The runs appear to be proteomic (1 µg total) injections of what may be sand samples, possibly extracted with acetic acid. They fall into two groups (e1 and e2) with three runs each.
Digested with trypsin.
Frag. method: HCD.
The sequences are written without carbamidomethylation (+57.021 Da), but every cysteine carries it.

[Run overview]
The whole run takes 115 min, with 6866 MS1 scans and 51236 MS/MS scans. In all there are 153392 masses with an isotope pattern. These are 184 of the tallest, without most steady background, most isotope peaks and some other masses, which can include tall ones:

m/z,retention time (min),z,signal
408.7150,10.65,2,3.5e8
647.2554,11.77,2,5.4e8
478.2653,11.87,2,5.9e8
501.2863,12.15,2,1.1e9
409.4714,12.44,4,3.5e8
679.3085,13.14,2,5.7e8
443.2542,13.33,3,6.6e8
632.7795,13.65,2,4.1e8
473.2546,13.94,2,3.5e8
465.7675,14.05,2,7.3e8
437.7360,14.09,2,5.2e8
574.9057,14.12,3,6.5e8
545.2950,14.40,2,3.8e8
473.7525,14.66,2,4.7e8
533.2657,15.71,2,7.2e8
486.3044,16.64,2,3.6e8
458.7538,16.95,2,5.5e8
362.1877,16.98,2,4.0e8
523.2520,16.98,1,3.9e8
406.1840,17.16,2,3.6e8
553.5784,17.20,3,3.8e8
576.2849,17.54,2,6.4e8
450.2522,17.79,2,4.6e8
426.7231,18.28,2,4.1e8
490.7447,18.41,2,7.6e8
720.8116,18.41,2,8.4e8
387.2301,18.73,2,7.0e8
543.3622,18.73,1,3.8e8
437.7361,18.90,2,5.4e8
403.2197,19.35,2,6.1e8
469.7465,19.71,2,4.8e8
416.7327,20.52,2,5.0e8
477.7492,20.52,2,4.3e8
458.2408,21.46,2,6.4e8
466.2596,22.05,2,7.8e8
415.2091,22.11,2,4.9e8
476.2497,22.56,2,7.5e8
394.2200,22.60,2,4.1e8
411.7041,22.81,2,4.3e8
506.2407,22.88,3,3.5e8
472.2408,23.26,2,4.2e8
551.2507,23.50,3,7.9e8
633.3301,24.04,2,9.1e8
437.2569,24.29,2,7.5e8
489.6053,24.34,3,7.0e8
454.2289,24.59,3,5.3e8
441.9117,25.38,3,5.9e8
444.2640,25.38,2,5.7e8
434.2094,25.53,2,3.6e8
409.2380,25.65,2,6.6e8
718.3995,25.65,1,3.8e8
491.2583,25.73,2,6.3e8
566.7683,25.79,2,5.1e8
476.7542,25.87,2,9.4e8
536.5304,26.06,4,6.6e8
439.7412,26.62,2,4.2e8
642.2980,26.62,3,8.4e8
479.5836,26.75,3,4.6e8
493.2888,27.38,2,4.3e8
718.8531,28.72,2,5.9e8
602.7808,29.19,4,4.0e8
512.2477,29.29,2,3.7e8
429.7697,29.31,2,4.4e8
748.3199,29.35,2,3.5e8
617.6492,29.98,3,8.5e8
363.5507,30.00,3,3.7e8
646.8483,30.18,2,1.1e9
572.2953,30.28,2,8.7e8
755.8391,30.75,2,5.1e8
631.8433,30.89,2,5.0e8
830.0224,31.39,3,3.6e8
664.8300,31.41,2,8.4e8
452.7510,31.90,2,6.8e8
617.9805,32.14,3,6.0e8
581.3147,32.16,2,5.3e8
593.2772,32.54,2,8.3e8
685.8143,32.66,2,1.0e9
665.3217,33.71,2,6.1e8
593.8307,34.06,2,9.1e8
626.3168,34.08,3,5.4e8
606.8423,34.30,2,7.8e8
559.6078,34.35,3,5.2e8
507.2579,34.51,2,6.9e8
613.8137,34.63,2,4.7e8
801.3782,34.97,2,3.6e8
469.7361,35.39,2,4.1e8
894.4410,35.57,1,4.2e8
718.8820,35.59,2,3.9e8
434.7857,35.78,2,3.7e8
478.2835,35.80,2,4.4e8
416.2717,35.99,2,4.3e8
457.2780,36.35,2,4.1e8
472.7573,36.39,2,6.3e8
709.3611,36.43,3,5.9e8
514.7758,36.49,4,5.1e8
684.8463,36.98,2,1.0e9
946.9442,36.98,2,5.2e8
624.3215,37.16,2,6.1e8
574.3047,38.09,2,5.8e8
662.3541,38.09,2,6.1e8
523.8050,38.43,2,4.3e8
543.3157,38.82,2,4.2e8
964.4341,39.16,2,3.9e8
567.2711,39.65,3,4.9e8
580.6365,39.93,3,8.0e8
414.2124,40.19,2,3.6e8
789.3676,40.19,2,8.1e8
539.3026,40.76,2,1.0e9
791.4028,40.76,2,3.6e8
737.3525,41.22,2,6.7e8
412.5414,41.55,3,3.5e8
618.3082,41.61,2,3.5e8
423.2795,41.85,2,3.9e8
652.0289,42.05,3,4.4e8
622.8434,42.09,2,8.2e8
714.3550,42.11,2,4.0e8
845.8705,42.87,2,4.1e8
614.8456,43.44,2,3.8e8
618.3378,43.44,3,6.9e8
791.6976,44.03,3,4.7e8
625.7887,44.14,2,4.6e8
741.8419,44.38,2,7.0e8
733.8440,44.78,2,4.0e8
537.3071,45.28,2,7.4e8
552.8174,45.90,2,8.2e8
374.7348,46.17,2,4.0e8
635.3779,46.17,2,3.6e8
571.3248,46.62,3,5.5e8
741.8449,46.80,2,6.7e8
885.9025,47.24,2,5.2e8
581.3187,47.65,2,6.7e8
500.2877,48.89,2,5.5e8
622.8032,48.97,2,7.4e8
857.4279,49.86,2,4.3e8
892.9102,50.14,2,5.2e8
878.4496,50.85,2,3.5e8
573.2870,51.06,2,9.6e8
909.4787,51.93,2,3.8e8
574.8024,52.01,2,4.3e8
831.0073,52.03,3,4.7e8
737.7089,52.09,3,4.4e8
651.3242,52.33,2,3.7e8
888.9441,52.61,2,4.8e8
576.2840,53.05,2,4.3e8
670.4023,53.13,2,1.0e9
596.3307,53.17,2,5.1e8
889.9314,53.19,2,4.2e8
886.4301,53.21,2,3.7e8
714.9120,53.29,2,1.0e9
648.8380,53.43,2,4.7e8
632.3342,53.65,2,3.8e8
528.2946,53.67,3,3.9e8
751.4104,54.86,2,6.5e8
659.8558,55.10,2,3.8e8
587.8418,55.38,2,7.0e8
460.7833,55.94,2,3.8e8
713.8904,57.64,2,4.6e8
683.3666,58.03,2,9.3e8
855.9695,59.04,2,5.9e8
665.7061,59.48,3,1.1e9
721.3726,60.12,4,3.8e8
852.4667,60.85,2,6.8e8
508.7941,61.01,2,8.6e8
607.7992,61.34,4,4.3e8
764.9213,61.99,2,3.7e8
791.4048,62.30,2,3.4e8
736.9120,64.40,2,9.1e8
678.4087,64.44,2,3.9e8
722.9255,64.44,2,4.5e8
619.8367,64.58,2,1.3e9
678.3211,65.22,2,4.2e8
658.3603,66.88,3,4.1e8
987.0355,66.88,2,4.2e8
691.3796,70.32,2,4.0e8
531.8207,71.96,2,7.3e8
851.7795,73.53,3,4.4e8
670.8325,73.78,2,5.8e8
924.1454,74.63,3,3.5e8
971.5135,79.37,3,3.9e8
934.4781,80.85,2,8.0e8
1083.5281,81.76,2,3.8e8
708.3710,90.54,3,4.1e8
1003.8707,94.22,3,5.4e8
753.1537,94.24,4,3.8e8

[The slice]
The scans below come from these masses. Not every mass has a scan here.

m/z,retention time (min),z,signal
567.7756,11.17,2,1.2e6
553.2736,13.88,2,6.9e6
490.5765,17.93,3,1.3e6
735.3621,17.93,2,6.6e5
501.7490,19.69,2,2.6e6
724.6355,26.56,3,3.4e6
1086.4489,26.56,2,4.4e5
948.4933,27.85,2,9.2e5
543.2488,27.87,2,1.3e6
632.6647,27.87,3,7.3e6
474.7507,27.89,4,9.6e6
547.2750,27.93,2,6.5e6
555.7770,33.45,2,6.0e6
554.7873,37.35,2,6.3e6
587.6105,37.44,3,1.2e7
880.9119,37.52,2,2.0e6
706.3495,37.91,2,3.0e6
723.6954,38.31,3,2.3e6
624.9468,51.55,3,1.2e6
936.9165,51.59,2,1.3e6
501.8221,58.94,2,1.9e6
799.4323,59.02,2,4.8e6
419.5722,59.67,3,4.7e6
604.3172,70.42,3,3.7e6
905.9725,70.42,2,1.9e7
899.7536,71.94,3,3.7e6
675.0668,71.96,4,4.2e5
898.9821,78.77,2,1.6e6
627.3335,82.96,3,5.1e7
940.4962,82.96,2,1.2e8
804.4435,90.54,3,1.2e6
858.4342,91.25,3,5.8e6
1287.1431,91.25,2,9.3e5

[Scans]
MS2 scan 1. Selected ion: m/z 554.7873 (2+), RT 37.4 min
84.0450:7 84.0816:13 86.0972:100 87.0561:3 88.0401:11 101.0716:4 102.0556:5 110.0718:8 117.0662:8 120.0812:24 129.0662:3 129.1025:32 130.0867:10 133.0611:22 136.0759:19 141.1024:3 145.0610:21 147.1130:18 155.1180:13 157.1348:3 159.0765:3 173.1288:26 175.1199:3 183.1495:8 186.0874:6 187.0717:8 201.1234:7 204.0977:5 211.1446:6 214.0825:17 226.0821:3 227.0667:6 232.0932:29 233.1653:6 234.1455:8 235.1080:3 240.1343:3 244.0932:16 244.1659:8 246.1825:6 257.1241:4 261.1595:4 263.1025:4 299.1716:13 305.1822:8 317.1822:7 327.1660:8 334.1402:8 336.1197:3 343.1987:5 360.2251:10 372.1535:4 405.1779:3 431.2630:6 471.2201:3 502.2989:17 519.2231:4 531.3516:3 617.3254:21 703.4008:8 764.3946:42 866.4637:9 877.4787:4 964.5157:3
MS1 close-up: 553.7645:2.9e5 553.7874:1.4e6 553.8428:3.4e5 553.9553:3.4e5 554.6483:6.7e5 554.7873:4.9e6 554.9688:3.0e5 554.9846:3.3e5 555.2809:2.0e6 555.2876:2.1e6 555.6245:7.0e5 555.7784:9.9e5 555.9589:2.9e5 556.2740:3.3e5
Fragment ions: y1 +K (147.1130), y2 +V (246.1825), y3 +N (360.2251), y4 +A (431.2630), y5 +A (502.2989), y6 +D (617.3254), y7 +F (764.3946), y8 +I (877.4787), y9 +S (964.5157), b2 +SG (145.0610), b3 +S (232.0932), y1-H2O (129.1025), y1-NH3 (130.0867), y3-NH3 (343.1987), b3-H2O (214.0825), b4-H2O (327.1660), a2 (117.0662), a3 (204.0977), int. DA-CO (159.0765), int. SI-CO (173.1288), int. AN (186.0874), int. DA (187.0717), int. SI (201.1234), int. IF-CO (233.1653), int. FD-CO (235.1080), int. AAN (257.1241), int. IF (261.1595), int. FD (263.1025), int. FDA (334.1402), int. DAAN (372.1535), int. FDAA (405.1779), K-NH3 immonium (84.0816), L/I immonium (86.0972), N immonium (87.0561), D immonium (88.0401), F immonium (120.0812)
First choice: SGSIFDAANVK [0.99]
Probable second peptide in the scan: DQYGDLLASK [z=2] - y2 (234.1455), b2 (244.0932), y3 (305.1822), y5 (531.3516), y7 (703.4008), y8 (866.4637)

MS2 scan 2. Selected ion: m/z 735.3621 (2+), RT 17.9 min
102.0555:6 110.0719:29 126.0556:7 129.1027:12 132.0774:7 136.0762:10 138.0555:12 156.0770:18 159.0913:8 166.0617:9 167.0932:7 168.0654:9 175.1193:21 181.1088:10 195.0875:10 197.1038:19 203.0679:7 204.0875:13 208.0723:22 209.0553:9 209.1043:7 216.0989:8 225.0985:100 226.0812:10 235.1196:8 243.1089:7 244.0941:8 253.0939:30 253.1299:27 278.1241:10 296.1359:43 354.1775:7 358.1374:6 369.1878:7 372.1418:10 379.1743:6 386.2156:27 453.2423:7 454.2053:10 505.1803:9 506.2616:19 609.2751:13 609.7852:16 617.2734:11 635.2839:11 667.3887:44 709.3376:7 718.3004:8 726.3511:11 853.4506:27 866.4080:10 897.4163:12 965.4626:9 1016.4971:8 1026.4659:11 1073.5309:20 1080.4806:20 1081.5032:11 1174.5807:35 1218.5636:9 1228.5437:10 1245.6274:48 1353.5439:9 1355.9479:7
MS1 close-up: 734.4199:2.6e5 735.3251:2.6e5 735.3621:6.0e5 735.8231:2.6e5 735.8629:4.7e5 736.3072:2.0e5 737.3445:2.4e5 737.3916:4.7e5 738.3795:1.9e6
Fragment ions: y1 +R (175.1193), y3 +PN (386.2156), y6 +PLA (667.3887), y8 +GE (853.4506), y10 +GY (1073.5309), y11 +T (1174.5807), y12 +A (1245.6274), b2 +SH (225.0985), b3 +A (296.1359), b5 +TG (454.2053), b6 +Y (617.2734), y3-NH3 (369.1878), b3-H2O (278.1241), b4-H2O (379.1743), a2 (197.1038), precursor-H2O 2+ (726.3511), int. HA-CO (181.1088), int. HA (209.1043), E immonium (102.0555), H immonium (110.0719), Y immonium (136.0762)
First choice: SHATGYGEPLAPNR [0.99]

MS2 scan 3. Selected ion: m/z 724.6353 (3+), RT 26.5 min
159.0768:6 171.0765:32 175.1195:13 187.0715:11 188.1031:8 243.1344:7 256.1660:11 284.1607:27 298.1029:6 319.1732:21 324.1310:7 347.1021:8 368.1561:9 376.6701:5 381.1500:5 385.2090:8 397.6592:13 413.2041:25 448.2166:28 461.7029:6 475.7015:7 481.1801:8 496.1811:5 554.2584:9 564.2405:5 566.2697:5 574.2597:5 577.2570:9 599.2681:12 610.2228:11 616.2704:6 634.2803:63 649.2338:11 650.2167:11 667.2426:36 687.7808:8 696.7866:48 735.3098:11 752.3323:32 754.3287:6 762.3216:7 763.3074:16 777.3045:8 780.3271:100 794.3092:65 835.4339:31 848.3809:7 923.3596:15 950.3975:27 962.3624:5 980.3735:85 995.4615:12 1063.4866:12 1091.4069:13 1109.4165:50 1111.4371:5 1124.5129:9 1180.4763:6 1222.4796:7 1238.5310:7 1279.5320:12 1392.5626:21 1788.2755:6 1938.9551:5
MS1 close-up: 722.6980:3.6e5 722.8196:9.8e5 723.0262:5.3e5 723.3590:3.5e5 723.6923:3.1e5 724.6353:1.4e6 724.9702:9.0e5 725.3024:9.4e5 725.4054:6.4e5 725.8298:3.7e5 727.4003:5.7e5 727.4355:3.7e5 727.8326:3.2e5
Fragment ions: y1 +R (175.1195), y3 +GS (319.1732), y4 +E (448.2166), y5 +E (577.2570), y6 +G (634.2803), y7 +C (794.3092), y7 2+ (397.6592), y8 +E (923.3596), y9 +G (980.3735), y10 +E (1109.4165), y12 +GL (1279.5320), y13 +P[Oxidation] (1392.5626), y13 2+ (696.7866), b2 +GE (187.0715), b3 +H (324.1310), b4 +G (381.1500), b5 +D (496.1811), b6 +N (610.2228), b7 +G (667.2426), b8 +L (780.3271), b10 +P[Oxidation]G (950.3975), b10 2+ (475.7015), b11 +L (1063.4866), y6-H2O (616.2704), y9-H2O (962.3624), y10-H2O (1091.4069), y13-H2O 2+ (687.7808), b7-H2O (649.2338), b7-NH3 (650.2167), b8-H2O (762.3216), b8-NH3 (763.3074), a2 (159.0768), a8 (752.3323), int. P[Oxidation]G (171.0765), int. LE (243.1344), int. GLP[Oxidation] (284.1607), int. GEC (347.1021), int. P[Oxidation]GLE (413.2041), int. P[Oxidation]GLEGE (599.2681)
First choice: GEHGDNGLP[Oxidation]GLEGECGEEGSR [0.90]

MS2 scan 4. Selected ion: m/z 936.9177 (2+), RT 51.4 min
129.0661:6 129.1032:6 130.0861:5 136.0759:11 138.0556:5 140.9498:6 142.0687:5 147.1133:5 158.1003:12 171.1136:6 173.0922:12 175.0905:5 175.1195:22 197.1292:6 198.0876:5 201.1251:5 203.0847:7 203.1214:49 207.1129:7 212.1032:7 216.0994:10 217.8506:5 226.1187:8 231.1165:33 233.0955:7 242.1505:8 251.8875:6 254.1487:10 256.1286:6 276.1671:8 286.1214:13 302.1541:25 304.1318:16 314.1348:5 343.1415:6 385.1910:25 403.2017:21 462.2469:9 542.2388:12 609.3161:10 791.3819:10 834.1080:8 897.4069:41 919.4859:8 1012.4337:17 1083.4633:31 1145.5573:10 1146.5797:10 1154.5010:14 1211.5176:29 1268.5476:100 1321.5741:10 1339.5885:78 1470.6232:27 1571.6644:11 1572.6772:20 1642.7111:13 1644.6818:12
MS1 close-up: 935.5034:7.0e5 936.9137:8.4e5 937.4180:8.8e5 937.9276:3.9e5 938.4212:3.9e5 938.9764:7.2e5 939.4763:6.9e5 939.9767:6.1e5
Fragment ions: y1 +R (175.1195), y2 +T (276.1671), y3 +W (462.2469), y4 +F (609.3161), y6 +CQ (897.4069), y7 +D (1012.4337), y8 +A (1083.4633), y8 2+ (542.2388), y9 +A (1154.5010), y10 +G (1211.5176), y11 +G (1268.5476), y12 +A (1339.5885), y13 +M (1470.6232), y14 +T (1571.6644), y15 +A (1642.7111), b2 +MV (231.1165), b3 +A (302.1541), b4 +T (403.2017), y12-H2O (1321.5741), b4-H2O (385.1910), a2 (203.1214), int. AG (129.0661), int. VA (171.1136), int. AT (173.0922), int. MA-CO (175.0905), int. MA (203.0847), int. TM (233.0955), int. ATM-H2O (286.1214), int. ATM (304.1318), y14 isotope (1572.6772)
First choice: MVATMAGGAADCQFWTR [0.99]

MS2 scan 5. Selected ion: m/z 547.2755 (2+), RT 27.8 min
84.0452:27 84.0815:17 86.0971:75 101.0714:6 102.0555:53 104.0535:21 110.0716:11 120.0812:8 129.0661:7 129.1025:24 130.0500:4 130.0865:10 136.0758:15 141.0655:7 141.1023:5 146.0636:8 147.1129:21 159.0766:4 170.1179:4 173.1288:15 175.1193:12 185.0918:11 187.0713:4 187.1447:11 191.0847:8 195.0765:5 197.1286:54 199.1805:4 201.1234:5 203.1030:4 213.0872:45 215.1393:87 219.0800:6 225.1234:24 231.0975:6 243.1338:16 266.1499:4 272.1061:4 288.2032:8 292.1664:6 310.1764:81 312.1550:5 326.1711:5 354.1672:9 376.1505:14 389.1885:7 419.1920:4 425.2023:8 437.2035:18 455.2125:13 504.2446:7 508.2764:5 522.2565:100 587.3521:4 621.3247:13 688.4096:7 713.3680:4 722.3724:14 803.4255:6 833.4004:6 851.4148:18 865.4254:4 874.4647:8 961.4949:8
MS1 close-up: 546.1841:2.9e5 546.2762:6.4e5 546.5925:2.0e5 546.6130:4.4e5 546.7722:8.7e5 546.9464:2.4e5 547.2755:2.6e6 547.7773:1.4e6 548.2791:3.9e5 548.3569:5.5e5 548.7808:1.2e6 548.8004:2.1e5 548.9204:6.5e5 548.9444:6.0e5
Fragment ions: y1 +K (147.1129), y2 +Y (310.1764), y3 +D (425.2023), y4 +P (522.2565), y5 +V (621.3247), y6 +T (722.3724), y7 +E (851.4148), b2 +EL (243.1338), y1-H2O (129.1025), y1-NH3 (130.0865), y2-H2O (292.1664), y4-H2O (504.2446), y7-H2O (833.4004), b2-H2O (225.1234), b3-H2O (354.1672), b4-H2O (455.2125), a1 (102.0555), a2 (215.1393), int. TV-CO (173.1288), int. PD-CO (185.0918), int. VP (197.1286), int. TV (201.1234), int. ET-CO (203.1030), int. PD (213.0872), int. ET (231.0975), int. VPD (312.1550), int. PDY (376.1505), E-H2O immonium (84.0452), K-NH3 immonium (84.0815), L/I immonium (86.0971), Y immonium (136.0758)
First choice: ELETVPDYK [0.99]

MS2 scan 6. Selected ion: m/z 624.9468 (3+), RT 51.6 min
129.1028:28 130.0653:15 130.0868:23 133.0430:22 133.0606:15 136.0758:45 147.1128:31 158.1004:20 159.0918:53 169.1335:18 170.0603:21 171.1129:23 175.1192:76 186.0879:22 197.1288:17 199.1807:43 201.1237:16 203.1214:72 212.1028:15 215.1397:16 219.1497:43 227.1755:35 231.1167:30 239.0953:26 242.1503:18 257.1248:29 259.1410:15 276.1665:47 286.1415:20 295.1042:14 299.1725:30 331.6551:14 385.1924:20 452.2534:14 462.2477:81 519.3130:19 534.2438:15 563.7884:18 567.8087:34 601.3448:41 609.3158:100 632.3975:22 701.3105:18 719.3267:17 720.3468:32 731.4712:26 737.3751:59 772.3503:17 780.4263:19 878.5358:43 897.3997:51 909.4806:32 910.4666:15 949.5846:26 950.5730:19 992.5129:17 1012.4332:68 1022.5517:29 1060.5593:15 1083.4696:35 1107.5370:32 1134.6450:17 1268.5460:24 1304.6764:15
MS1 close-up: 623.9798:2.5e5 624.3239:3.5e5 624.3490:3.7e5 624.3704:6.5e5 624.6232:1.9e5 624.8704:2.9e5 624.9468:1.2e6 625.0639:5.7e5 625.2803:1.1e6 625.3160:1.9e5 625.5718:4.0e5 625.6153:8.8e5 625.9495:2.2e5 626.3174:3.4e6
The same neutral mass as scan 4, at another charge and at about the same time. Shared peaks include that scan's y1, y2, y3, y4, y6, y7, y8 and y11.
Fragment ions: y1 +R (175.1192), y2 +T (276.1665), y3 +W (462.2477), y4 +F (609.3158), y5 +Q (737.3751), y6 +C (897.3997), y7 +D (1012.4332), y8 +A (1083.4696), y11 +GGA (1268.5460), b2 +MV (231.1167), b5 +ATM (534.2438), b8 +AGG (719.3267), y2-NH3 (259.1410), y5-NH3 (720.3468), b4-H2O (385.1924), b8-H2O (701.3105), b9-H2O (772.3503), a2 (203.1214), int. VA (171.1129), int. AGG (186.0879), int. AGGA (257.1248), C(cam) immonium (133.0430), W immonium (159.0918)
First choice: MVATMAGGAADCQFWTR [0.99]

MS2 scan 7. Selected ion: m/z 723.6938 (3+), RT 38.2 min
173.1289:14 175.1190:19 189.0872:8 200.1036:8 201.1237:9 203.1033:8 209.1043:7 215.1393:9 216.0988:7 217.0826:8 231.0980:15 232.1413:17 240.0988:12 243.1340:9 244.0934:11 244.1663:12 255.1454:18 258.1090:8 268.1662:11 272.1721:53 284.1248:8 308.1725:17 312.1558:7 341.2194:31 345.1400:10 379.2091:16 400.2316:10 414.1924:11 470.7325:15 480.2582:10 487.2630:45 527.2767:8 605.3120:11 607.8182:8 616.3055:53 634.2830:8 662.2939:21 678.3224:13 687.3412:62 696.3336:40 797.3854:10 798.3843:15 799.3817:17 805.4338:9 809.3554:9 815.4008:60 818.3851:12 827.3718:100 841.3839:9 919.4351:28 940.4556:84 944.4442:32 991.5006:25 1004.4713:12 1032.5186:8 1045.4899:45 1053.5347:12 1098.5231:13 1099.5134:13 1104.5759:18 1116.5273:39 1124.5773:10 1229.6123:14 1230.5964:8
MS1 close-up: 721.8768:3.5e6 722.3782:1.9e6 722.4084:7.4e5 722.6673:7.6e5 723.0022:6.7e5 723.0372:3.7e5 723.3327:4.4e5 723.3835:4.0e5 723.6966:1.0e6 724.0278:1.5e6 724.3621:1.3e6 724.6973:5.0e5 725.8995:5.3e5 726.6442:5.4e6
Fragment ions: y1 +R (175.1190), y2 +P (272.1721), y3 +Q (400.2316), y4 +S (487.2630), y5 +E (616.3055), y6 +A (687.3412), y7 +Q (815.4008), y8 +E (944.4442), y9 +T (1045.4899), y10 +A (1116.5273), y11 +L (1229.6123), b3 +VAH (308.1725), b4 +A (379.2091), b5 +T (480.2582), b7 +SE (696.3336), b8 +M (827.3718), b8 2+ (414.1924), b9 +I (940.4556), b9 2+ (470.7325), b10 +L (1053.5347), b10 2+ (527.2767), b11 +A (1124.5773), y2-NH3 (255.1454), y7-H2O (797.3854), y10-H2O (1098.5231), b7-H2O (678.3224), b8-H2O (809.3554), a8 (799.3817), int. TS (189.0872), int. QA (200.1036), int. TE-CO (203.1033), int. AH (209.1043), int. SQ (216.0988), int. SE (217.0826), int. TE (231.0980), int. EQ-H2O (240.0988), int. EQ (258.1090), int. ESQ (345.1400)
First choice: VAHATSEMILATEQAESQPR [0.99]

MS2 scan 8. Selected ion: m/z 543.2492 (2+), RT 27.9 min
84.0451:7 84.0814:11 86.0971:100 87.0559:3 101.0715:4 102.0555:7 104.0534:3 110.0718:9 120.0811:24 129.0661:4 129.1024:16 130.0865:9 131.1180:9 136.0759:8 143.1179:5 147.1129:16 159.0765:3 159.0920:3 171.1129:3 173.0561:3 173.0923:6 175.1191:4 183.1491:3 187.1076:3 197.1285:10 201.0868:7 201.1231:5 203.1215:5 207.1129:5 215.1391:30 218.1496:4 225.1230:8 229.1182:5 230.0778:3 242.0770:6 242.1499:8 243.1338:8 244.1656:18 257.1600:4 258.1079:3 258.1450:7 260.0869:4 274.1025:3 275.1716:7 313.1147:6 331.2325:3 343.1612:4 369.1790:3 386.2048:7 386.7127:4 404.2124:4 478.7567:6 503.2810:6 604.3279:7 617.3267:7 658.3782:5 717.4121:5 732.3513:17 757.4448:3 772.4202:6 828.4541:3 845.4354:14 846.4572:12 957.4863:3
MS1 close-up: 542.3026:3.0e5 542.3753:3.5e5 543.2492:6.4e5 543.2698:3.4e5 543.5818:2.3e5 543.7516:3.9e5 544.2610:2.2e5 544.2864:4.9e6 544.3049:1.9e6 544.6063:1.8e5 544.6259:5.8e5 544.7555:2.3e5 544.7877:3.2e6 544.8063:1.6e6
Fragment ions: y1 +K (147.1129), y1-H2O (129.1024), y1-NH3 (130.0865), a2 (207.1129), K-NH3 immonium (84.0814), N immonium (87.0559), F immonium (120.0811), W immonium (159.0920)
First choice: FSTDTSNWK [0.60]

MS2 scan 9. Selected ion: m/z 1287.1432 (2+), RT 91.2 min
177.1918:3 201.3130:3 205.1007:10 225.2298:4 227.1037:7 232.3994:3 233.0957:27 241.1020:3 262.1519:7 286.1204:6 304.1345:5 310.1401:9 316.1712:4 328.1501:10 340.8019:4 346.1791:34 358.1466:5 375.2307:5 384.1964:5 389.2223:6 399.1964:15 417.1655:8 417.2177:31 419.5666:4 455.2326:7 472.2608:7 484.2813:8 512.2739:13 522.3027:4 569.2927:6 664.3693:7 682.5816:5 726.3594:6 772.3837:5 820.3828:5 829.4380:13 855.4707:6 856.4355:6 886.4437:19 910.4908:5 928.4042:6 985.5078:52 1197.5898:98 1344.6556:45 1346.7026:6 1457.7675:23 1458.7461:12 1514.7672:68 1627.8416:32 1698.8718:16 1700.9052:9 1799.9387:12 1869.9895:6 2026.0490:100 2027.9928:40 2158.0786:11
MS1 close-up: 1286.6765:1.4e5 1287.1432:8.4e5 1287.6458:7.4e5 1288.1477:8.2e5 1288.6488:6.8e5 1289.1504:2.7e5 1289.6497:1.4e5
Fragment ions: y2 +SR (262.1519), y3 +L (375.2307), y4 +F (522.3027), y8 (886.4437), y9 +V (985.5078), y11 +PD (1197.5898), y12 +F (1344.6556), y14 +GL (1514.7672), y15 +L (1627.8416), y16 +A (1698.8718), y17 +T (1799.9387), y19 +PE (2026.0490), b2 +TM (233.0957), b3 +L (346.1791), b4 +A (417.2177), a2 (205.1007), a4 (389.2223), int. PE (227.1037), int. PET-H2O (310.1401), int. MLA (316.1712), int. PET (328.1501), int. PETAL (512.2739), int. PETALG (569.2927)
First choice: TMLAMPETALGLFPDVGGSYFLSR [0.99]

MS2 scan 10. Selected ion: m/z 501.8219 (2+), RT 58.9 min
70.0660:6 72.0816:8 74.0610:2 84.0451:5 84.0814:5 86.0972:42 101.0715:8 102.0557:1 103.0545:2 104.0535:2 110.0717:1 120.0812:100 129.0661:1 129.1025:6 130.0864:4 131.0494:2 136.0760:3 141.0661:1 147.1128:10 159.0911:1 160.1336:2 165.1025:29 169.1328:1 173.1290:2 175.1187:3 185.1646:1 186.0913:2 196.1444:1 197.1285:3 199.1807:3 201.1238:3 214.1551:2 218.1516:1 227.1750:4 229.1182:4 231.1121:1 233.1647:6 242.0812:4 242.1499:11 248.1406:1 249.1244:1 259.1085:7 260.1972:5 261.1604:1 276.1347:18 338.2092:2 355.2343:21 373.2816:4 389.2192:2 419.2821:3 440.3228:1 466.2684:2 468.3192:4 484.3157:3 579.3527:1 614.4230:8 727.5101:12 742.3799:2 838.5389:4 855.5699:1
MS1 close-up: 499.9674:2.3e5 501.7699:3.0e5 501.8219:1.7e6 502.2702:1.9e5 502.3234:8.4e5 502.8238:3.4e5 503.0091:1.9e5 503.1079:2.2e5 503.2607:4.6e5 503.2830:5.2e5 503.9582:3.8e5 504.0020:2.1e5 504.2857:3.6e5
Fragment ions: y1 +K (147.1128), y2 +L (260.1972), y3 +I (373.2816), y5 +IQ (614.4230), y6 +I (727.5101), y7 +Q (855.5699), b2 +FQ (276.1347), b3 +I (389.2192), y1-H2O (129.1025), y1-NH3 (130.0864), y4-NH3 (484.3157), y7-NH3 (838.5389), b2-NH3 (259.1085), a2 (248.1406), int. II-CO (199.1807), int. QI-CO (214.1551), int. II (227.1750), int. QI (242.1499), int. QII (355.2343), int. IIQI (468.3192), Q-NH3 immonium (84.0451), K-NH3 immonium (84.0814), L/I immonium (86.0972), Q immonium (101.0715), F immonium (120.0812)
First choice: FQIIQILK [0.90]

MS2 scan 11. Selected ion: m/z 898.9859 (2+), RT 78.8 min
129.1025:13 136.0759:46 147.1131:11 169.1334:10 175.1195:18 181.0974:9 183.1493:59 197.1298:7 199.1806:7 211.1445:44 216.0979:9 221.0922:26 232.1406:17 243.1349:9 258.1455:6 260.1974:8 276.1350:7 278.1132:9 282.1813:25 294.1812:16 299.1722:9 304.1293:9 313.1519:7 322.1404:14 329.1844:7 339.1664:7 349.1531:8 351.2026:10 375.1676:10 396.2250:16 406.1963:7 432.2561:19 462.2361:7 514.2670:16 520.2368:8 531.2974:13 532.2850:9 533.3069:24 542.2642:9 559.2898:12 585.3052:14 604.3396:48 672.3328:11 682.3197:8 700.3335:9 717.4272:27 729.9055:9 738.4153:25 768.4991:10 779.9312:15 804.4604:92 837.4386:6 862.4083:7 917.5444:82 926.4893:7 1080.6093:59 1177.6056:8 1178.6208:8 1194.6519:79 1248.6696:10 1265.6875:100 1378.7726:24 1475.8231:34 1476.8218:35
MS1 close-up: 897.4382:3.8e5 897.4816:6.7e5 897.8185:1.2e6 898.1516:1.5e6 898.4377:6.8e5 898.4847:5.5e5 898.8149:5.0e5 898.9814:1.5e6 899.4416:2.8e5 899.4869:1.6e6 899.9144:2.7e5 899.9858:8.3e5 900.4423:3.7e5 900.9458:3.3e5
Fragment ions: y1 +R (175.1195), y2 +G (232.1406), y4 +SI (432.2561), y5 +T (533.3069), y6 +A (604.3396), y7 +L (717.4272), y8 +S (804.4604), y9 +L (917.5444), y10 +Y (1080.6093), y11 +N (1194.6519), y12 +A (1265.6875), y13 +L (1378.7726), y14 +P (1475.8231), y14 2+ (738.4153), b2 +YG (221.0922), b3 +T (322.1404), y12-NH3 (1248.6696), y14-NH3 2+ (729.9055), y15-H2O 2+ (779.9312), b3-H2O (304.1293), b5-H2O (514.2670), b6-H2O (585.3052), b7-NH3 (700.3335), b8-H2O (862.4083), int. PL-CO (183.1493), int. PL (211.1445), int. SIG (258.1455), int. NY (278.1132), int. PLA (282.1813), int. LAN (299.1722), int. ANY (349.1531), int. PLAN (396.2250), int. LANY (462.2361), int. PLANY (559.2898), Y immonium (136.0759), y14 isotope (1476.8218)
First choice: YGTPLANYLSLATSIGR [0.99]

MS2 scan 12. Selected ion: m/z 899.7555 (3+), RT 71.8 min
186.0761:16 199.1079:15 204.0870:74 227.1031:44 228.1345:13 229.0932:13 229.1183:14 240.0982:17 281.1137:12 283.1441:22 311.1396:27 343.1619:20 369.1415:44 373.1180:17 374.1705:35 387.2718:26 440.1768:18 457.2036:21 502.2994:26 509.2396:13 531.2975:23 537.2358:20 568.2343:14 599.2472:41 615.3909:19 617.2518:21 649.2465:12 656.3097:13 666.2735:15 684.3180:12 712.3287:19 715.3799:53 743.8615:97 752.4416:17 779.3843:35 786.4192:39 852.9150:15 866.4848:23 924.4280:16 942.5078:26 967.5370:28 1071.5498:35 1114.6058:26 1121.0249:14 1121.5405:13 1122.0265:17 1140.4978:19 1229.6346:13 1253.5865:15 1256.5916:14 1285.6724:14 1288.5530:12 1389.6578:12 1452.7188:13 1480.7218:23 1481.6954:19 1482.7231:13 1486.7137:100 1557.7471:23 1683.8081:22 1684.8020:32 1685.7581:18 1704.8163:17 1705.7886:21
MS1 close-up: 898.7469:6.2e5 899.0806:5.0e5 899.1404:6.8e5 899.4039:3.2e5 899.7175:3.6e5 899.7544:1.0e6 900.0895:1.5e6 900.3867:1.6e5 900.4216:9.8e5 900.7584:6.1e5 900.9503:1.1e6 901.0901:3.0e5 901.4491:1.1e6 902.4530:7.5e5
Fragment ions: y3 +IVR (387.2718), y4 +D (502.2994), y5 +I (615.3909), y6 +H (752.4416), y7 +N (866.4848), y8 +T (967.5370), y9 +F (1114.6058), y10 +D (1229.6346), y11 +C (1389.6578), y12 +P (1486.7137), y12 2+ (743.8615), y13 +A (1557.7471), y13 2+ (779.3843), y14 +F (1704.8163), y14 2+ (852.9150), y18 2+ (1121.0249), b2 +ID (229.1183), b3 +N (343.1619), b4 +N (457.2036), b9 (1140.4978), b4-NH3 (440.1768), b5-NH3 (537.2358), b6-NH3 (666.2735), int. PCD (373.1180), int. PEF (374.1705)
First choice: IDNNPEFYFAPCDFTNHIDIVR [0.99]

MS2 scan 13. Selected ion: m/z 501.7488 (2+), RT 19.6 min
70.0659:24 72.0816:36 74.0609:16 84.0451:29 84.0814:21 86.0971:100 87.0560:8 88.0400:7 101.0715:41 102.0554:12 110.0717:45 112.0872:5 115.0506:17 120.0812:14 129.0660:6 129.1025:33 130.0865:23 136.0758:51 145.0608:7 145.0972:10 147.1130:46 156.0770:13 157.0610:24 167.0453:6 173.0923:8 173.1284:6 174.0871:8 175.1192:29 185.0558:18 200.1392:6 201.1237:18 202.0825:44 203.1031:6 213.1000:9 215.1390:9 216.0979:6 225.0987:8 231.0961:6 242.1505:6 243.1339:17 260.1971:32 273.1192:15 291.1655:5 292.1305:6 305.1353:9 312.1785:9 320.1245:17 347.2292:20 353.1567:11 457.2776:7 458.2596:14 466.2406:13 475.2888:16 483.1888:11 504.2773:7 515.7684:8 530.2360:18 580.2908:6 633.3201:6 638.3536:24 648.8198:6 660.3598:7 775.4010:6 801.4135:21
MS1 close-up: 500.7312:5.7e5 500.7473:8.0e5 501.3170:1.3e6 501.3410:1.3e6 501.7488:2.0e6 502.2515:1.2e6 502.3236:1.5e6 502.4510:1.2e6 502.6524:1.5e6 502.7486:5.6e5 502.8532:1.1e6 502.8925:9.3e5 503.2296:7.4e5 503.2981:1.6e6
Fragment ions: y1 +K (147.1130), y2 +I (260.1971), y3 +S (347.2292), y4 +Q (475.2888), y5 +Y (638.3536), y6 +Y (801.4135), b2 +SN (202.0825), y1-H2O (129.1025), y1-NH3 (130.0865), y4-H2O (457.2776), y4-NH3 (458.2596), b2-NH3 (185.0558), a2 (174.0871), Q-NH3 immonium (84.0451), K-NH3 immonium (84.0814), L/I immonium (86.0971), N immonium (87.0560), Q immonium (101.0715), Y immonium (136.0758)
First choice: SNYYQSIK [0.99]

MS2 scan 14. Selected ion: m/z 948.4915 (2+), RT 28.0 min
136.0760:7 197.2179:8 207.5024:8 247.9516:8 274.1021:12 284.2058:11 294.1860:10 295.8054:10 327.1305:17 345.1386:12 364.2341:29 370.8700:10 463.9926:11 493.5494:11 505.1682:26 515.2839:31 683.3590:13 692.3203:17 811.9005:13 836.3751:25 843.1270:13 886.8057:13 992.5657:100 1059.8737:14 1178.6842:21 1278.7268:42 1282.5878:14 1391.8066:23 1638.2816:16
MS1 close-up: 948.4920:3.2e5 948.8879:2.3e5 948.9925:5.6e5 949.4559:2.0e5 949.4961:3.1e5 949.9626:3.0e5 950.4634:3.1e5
Fragment ions: y7 (683.3590), y10 +PIV (992.5657), y13 +TGK (1278.7268), y14 +I (1391.8066), b3 +DAS (274.1021), b4 +A (345.1386), b5 +C (505.1682), b4-H2O (327.1305)
First choice: DASACITGKPIVSGGIHGR [0.90]

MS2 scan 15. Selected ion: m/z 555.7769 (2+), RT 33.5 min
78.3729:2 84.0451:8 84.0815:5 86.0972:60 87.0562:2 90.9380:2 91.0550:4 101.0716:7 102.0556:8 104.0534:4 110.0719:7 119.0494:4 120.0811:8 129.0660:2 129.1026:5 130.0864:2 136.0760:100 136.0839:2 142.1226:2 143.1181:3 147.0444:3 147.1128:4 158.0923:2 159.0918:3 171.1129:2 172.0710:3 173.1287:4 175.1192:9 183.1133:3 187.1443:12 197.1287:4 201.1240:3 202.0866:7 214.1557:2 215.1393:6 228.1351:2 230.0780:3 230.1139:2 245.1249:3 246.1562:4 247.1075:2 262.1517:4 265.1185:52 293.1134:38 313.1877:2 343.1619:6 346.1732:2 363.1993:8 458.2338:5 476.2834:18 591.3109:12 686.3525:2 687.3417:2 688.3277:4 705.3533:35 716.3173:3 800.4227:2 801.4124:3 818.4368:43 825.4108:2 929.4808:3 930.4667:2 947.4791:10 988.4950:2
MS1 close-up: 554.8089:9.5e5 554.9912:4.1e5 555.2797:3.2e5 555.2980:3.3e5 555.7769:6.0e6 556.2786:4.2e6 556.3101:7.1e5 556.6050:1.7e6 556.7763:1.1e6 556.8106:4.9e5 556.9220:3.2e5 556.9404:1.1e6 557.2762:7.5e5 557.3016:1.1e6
Fragment ions: y1 +R (175.1192), y2 +S (262.1517), y3 +T (363.1993), y4 +L (476.2834), y5 +D (591.3109), y6 +N (705.3533), y7 +I (818.4368), y8 +E (947.4791), b2 +YE (293.1134), y1-NH3 (158.0923), y2-NH3 (245.1249), y3-NH3 (346.1732), y6-H2O (687.3417), y6-NH3 (688.3277), y7-H2O (800.4227), y7-NH3 (801.4124), a2 (265.1185), int. LT-CO (187.1443), int. LT-H2O (197.1287), int. LT (215.1393), int. IN (228.1351), int. ND (230.0780), int. IND (343.1619), E-H2O immonium (84.0451), L/I immonium (86.0972), N immonium (87.0562), E immonium (102.0556), Y immonium (136.0760)
First choice: YEINDLTSR [0.99]

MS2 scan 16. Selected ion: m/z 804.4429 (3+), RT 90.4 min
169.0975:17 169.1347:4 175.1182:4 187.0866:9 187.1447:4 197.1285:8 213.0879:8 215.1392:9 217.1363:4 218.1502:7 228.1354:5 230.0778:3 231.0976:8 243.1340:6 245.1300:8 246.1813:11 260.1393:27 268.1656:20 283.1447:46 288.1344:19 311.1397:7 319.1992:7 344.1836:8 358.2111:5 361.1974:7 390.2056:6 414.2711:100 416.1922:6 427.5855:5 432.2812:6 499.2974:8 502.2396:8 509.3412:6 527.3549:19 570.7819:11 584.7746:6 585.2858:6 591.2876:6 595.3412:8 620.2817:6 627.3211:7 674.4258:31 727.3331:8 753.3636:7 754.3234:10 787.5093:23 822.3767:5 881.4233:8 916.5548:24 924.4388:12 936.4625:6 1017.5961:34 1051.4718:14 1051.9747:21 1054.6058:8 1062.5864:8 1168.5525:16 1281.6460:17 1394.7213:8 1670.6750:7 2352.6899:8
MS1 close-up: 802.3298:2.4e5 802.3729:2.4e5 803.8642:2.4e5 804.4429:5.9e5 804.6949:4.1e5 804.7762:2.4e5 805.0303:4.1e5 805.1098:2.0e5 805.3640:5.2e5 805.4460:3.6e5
Fragment ions: y2 +VK (246.1813), y4 +PA (414.2711), y5 +L (527.3549), y6 +F (674.4258), y7 +L (787.5093), y8 +E (916.5548), y9 +T (1017.5961), y19 2+ (1062.5864), b2 +TW (288.1344), b3 +Q (416.1922), b6 +SNH (754.3234), b8 +LG (924.4388), b10 +PF (1168.5525), b10 2+ (584.7746), b11 +L (1281.6460), b12 +L (1394.7213), b9-H2O 2+ (502.2396), a2 (260.1393), int. PA (169.0975), int. LT-CO (187.1447), int. LT-H2O (197.1285), int. TE-H2O (213.0879), int. LT (215.1392), int. TE (231.0976), int. EL (243.1340), int. PF (245.1300), int. LGP (268.1656), int. LTE (344.1836), int. PFL (358.2111), int. ELF (390.2056)
First choice: TWQSNHLGPFLLTELFLPAVK [0.99]

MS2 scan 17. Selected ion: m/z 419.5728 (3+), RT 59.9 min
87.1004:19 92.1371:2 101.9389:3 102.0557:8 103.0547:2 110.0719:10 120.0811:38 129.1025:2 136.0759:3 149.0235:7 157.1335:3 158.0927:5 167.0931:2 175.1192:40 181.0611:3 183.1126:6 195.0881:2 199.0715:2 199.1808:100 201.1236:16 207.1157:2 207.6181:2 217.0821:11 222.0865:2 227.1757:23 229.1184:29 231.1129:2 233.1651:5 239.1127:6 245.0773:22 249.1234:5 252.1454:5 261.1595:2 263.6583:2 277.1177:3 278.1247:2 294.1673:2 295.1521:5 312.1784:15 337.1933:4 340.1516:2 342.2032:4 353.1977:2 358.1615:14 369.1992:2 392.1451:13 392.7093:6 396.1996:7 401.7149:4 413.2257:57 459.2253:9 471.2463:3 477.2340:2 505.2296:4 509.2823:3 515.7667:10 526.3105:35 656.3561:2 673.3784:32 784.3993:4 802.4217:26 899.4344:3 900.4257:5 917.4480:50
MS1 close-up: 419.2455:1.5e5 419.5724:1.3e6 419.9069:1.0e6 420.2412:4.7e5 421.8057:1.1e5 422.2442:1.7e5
Fragment ions: y1 +R (175.1192), y2 +H (312.1784), y3 +T (413.2257), y3 2+ (207.1157), y4 +I (526.3105), y4 2+ (263.6583), y5 +F (673.3784), y5 2+ (337.1933), y6 +E (802.4217), y6 2+ (401.7149), y7 +D (917.4480), y7 2+ (459.2253), y8 2+ +I (515.7667), b2 +LL (227.1757), y1-NH3 (158.0927), y2-H2O (294.1673), y2-NH3 (295.1521), y3-NH3 (396.1996), y4-NH3 (509.2823), y5-NH3 (656.3561), y6-H2O 2+ (392.7093), y7-H2O (899.4344), y7-NH3 (900.4257), a2 (199.1808), int. ID-CO (201.1236), int. DE-CO (217.0821), int. ID (229.1184), int. FI-CO (233.1651), int. TH (239.1127), int. DE (245.0773), int. EF-CO (249.1234), int. FI (261.1595), int. EF (277.1177), int. IDE-H2O (340.1516), int. LID (342.2032), int. IDE (358.1615), int. DEF (392.1451), int. LIDE (471.2463), int. IDEF (505.2296), E immonium (102.0557), H immonium (110.0719), F immonium (120.0811)
First choice: LLIDEFITHR [0.99]

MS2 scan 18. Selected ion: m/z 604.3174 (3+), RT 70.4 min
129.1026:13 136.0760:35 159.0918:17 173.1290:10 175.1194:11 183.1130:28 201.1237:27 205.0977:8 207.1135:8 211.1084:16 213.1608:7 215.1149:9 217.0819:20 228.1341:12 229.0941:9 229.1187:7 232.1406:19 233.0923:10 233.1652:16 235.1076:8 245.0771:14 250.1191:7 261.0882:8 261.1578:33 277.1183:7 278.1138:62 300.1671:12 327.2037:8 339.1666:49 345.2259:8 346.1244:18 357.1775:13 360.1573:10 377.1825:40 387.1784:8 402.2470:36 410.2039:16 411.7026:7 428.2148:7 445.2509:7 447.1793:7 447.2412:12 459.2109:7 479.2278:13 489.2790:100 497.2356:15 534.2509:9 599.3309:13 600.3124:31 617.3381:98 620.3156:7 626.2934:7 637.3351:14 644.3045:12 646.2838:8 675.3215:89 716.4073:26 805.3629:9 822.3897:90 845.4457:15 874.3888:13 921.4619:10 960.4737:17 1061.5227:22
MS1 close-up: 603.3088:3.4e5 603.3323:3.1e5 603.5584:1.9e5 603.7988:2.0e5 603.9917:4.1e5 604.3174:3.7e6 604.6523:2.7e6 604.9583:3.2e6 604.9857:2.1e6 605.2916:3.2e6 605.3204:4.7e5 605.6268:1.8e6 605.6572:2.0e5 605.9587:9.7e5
Fragment ions: y1 +R (175.1194), y2 +G (232.1406), y3 +L (345.2259), y4 +G (402.2470), y5 +S (489.2790), y6 +Q (617.3381), y7 +V (716.4073), y8 +E (845.4457), y9 +D (960.4737), y10 +T (1061.5227), b2 +YN (278.1138), b3 +V (377.1825), b5 +LF (637.3351), y2-NH3 (215.1149), y6-H2O (599.3309), y6-NH3 (600.3124), y6-H2O 2+ (300.1671), b2-NH3 (261.0882), b3-NH3 (360.1573), a2 (250.1191), int. VL (213.1608), int. TD (217.0819), int. VQ (228.1341), int. DE (245.0771), int. NVL (327.2037), int. TDE (346.1244), int. ITDE (459.2109), Y immonium (136.0760)
First choice: YNVLFITDEVQSGLGR [0.99]
Probable second peptide in the scan: EVQASFETVFGGNWNK [z=3] - b2 (229.1187), y2 (261.1578), b3 (357.1775), b4 (428.2148), y6 (675.3215), y7 (822.3897), y8 (921.4619)

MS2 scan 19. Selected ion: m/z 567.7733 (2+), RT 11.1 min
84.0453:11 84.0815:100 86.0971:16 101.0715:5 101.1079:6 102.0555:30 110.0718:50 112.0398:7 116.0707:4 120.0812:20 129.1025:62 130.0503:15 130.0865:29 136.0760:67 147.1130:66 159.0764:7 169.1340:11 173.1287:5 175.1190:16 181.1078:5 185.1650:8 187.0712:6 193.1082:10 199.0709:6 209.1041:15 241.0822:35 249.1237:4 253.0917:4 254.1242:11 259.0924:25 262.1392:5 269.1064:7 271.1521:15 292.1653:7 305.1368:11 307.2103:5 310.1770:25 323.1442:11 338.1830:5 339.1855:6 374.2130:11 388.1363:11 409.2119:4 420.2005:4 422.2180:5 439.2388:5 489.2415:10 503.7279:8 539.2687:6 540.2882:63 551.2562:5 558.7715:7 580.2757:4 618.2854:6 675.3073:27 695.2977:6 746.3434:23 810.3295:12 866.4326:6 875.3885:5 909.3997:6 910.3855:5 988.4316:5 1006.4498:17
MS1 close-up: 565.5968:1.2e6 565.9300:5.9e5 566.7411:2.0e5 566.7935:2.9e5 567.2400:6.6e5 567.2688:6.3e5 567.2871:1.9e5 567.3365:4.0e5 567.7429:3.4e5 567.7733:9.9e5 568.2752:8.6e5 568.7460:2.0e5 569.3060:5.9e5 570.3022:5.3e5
Fragment ions: y1 +K (147.1130), y2 +D (262.1392), y3 +F (409.2119), y5 +GN (580.2757), y6 +D (695.2977), y7 +D (810.3295), y8 +V (909.3997), y9 +P (1006.4498), y9 2+ (503.7279), b9 (988.4316), y1-H2O (129.1025), y1-NH3 (130.0865), b3-H2O (307.2103), a1 (101.1079), precursor-H2O 2+ (558.7715), K-NH3 immonium (84.0815), F immonium (120.0812)
First choice: KPVDDGNFDK [0.90]

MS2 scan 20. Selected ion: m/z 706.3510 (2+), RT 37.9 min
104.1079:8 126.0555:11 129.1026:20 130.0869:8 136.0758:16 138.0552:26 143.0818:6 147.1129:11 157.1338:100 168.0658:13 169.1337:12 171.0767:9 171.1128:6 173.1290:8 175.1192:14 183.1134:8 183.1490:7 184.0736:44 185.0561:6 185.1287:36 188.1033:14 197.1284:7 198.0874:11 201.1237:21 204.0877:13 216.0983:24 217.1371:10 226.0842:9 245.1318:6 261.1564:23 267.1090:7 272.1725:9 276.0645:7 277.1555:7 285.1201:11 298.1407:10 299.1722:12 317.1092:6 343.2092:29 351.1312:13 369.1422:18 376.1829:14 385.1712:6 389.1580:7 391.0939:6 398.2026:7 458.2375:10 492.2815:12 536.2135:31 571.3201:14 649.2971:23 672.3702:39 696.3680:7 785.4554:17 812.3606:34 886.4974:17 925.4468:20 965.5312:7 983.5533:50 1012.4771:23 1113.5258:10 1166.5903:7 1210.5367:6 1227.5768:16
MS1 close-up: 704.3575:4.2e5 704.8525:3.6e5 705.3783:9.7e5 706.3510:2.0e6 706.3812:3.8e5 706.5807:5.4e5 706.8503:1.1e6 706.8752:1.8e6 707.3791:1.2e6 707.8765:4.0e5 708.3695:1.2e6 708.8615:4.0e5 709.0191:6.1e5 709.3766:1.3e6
Fragment ions: y1 +K (147.1129), y2 +N (261.1564), y3 +D (376.1829), y4 +C (536.2135), y5 +L (649.2971), y6 +Y (812.3606), y7 +L (925.4468), y8 +S (1012.4771), y9 +T (1113.5258), y10 +N (1227.5768), b2 +AI (185.1287), b3 +N (299.1722), y1-H2O (129.1026), y1-NH3 (130.0869), y10-NH3 (1210.5367), a2 (157.1338), Y immonium (136.0758)
First choice: AINTSLYLCDNK [0.99]
Probable second peptide in the scan: LSDNPTLTIDAPR [z=2] - y1 (175.1192), b2 (201.1237), y2 (272.1725), y3 (343.2092), y4 (458.2375), y5 (571.3201), y6 (672.3702), y7 (785.4554), y8 (886.4974), y9 (983.5533)

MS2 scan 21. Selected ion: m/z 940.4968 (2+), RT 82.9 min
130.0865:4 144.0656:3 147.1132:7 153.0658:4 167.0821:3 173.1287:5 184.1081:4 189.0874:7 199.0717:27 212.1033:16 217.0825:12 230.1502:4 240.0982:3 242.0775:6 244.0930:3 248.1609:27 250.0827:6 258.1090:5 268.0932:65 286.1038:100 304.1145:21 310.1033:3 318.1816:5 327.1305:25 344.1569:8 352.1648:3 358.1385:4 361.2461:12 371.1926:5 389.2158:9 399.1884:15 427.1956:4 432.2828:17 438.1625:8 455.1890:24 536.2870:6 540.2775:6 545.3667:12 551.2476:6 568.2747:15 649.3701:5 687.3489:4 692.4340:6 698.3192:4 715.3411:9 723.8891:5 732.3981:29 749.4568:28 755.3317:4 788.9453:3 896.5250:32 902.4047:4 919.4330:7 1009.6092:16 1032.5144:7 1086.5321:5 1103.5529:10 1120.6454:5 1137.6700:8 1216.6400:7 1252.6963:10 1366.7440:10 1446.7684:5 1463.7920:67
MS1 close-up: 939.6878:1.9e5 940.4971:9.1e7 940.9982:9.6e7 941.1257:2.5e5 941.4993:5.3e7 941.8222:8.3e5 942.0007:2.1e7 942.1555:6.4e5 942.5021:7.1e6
Fragment ions: y1 +K (147.1132), y2 +T (248.1609), y3 +I (361.2461), y4 +A (432.2828), y5 +L (545.3667), y6 +F (692.4340), y7 +G (749.4568), y8 +F (896.5250), y9 +L (1009.6092), y10 +Q (1137.6700), y11 +D (1252.6963), y12 +N (1366.7440), y13 +P (1463.7920), y13 2+ (732.3981), y14 2+ +L (788.9453), b2 +DT (217.0825), b3 +S (304.1145), y1-NH3 (130.0865), y2-H2O (230.1502), y10-NH3 (1120.6454), y13-NH3 (1446.7684), y13-NH3 2+ (723.8891), b2-H2O (199.0717), b3-H2O (286.1038), b4-H2O (399.1884), a2 (189.0874), int. PN-CO (184.1081), int. PN (212.1033), int. DQ (244.0930), int. LFG (318.1816), int. PND (327.1305), int. FGF (352.1648), int. NDQ (358.1385), int. QLF (389.2158), int. PNDQ (455.1890), int. PNDQL (568.2747), int. PNDQLF (715.3411)
First choice: DTSLPNDQLFGFLAITK [0.99]

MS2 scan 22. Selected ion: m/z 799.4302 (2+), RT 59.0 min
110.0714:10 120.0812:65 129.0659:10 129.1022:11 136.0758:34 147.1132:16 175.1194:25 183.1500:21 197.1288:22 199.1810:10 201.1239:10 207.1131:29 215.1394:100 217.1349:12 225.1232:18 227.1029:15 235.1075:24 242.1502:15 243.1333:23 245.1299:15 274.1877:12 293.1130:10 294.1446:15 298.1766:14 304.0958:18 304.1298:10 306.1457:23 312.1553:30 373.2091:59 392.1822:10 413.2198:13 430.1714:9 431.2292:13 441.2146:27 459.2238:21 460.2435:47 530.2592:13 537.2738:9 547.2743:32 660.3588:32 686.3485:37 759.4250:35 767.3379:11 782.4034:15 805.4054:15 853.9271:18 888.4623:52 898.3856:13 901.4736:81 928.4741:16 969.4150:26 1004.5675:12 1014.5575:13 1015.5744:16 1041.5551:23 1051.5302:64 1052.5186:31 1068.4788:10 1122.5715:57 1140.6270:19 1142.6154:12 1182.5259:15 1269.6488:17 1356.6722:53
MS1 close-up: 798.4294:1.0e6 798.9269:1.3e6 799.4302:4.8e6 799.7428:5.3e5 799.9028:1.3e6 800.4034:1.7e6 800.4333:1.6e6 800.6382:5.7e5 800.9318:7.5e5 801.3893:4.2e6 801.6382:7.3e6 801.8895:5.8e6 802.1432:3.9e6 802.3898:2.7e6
Fragment ions: y1 +R (175.1194), y2 +V (274.1877), y6 (686.3485), y8 +EL (928.4741), y9 +I (1041.5551), y10 +V (1140.6270), y7-NH3 (782.4034)
First choice: GESAIVIELPEGEVR [0.80]

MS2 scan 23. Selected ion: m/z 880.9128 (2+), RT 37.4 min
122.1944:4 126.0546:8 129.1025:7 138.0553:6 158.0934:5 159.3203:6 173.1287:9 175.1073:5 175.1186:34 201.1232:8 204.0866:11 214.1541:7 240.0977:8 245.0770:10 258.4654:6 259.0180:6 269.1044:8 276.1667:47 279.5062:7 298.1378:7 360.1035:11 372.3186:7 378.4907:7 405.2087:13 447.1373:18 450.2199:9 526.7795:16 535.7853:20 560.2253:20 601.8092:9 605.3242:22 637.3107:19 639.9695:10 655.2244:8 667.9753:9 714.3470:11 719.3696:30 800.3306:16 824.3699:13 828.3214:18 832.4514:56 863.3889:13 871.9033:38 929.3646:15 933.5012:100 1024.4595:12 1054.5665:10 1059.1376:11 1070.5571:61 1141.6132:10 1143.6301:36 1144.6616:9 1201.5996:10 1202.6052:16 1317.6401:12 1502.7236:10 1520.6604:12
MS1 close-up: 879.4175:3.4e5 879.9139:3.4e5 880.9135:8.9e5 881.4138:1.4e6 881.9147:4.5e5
Fragment ions: y1 +R (175.1186), y2 +T (276.1667), y3 +E (405.2087), y5 +SI (605.3242), y6 +N (719.3696), y7 +L (832.4514), y8 +T (933.5012), y9 +H (1070.5571), y9 2+ (535.7853), y10 +M (1201.5996), y14 2+ (824.3699), b2 +LS (201.1232), b5 +DED (560.2253), b7 +MH (828.3214), b8 +T (929.3646), y1-NH3 (158.0934), y9-H2O 2+ (526.7795), b3-H2O (298.1378), a2 (173.1287), precursor-H2O 2+ (871.9033), int. DE (245.0770), int. MH (269.1044), int. DED (360.1035), int. SDED (447.1373)
First choice: LSDEDMHTLNSIETR [0.99]

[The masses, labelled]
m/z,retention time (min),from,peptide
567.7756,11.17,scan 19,KPVDDGNFDK
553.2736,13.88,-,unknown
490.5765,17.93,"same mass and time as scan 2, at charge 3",SHATGYGEPLAPNR
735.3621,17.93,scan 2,SHATGYGEPLAPNR
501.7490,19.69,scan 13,SNYYQSIK
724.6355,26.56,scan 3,GEHGDNGLP[Oxidation]GLEGECGEEGSR
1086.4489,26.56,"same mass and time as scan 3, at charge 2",GEHGDNGLP[Oxidation]GLEGECGEEGSR
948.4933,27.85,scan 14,DASACITGKPIVSGGIHGR
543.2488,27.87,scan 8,FSTDTSNWK (uncertain)
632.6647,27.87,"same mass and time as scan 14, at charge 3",DASACITGKPIVSGGIHGR
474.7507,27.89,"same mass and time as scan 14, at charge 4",DASACITGKPIVSGGIHGR
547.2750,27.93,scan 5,ELETVPDYK
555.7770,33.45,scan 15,YEINDLTSR
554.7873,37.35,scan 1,SGSIFDAANVK
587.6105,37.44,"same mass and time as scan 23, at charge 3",LSDEDMHTLNSIETR
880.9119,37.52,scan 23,LSDEDMHTLNSIETR
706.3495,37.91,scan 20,AINTSLYLCDNK
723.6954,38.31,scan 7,VAHATSEMILATEQAESQPR
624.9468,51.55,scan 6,MVATMAGGAADCQFWTR
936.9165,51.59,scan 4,MVATMAGGAADCQFWTR
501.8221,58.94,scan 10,FQIIQILK
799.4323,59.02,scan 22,GESAIVIELPEGEVR (uncertain)
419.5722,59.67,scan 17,LLIDEFITHR
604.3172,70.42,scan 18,YNVLFITDEVQSGLGR
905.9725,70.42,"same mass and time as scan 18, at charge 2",YNVLFITDEVQSGLGR
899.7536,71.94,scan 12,IDNNPEFYFAPCDFTNHIDIVR
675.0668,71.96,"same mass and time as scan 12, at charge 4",IDNNPEFYFAPCDFTNHIDIVR
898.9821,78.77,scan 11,YGTPLANYLSLATSIGR
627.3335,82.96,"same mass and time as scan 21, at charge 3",DTSLPNDQLFGFLAITK
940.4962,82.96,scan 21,DTSLPNDQLFGFLAITK
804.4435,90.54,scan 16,TWQSNHLGPFLLTELFLPAVK
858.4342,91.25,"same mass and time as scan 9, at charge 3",TMLAMPETALGLFPDVGGSYFLSR
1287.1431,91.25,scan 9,TMLAMPETALGLFPDVGGSYFLSR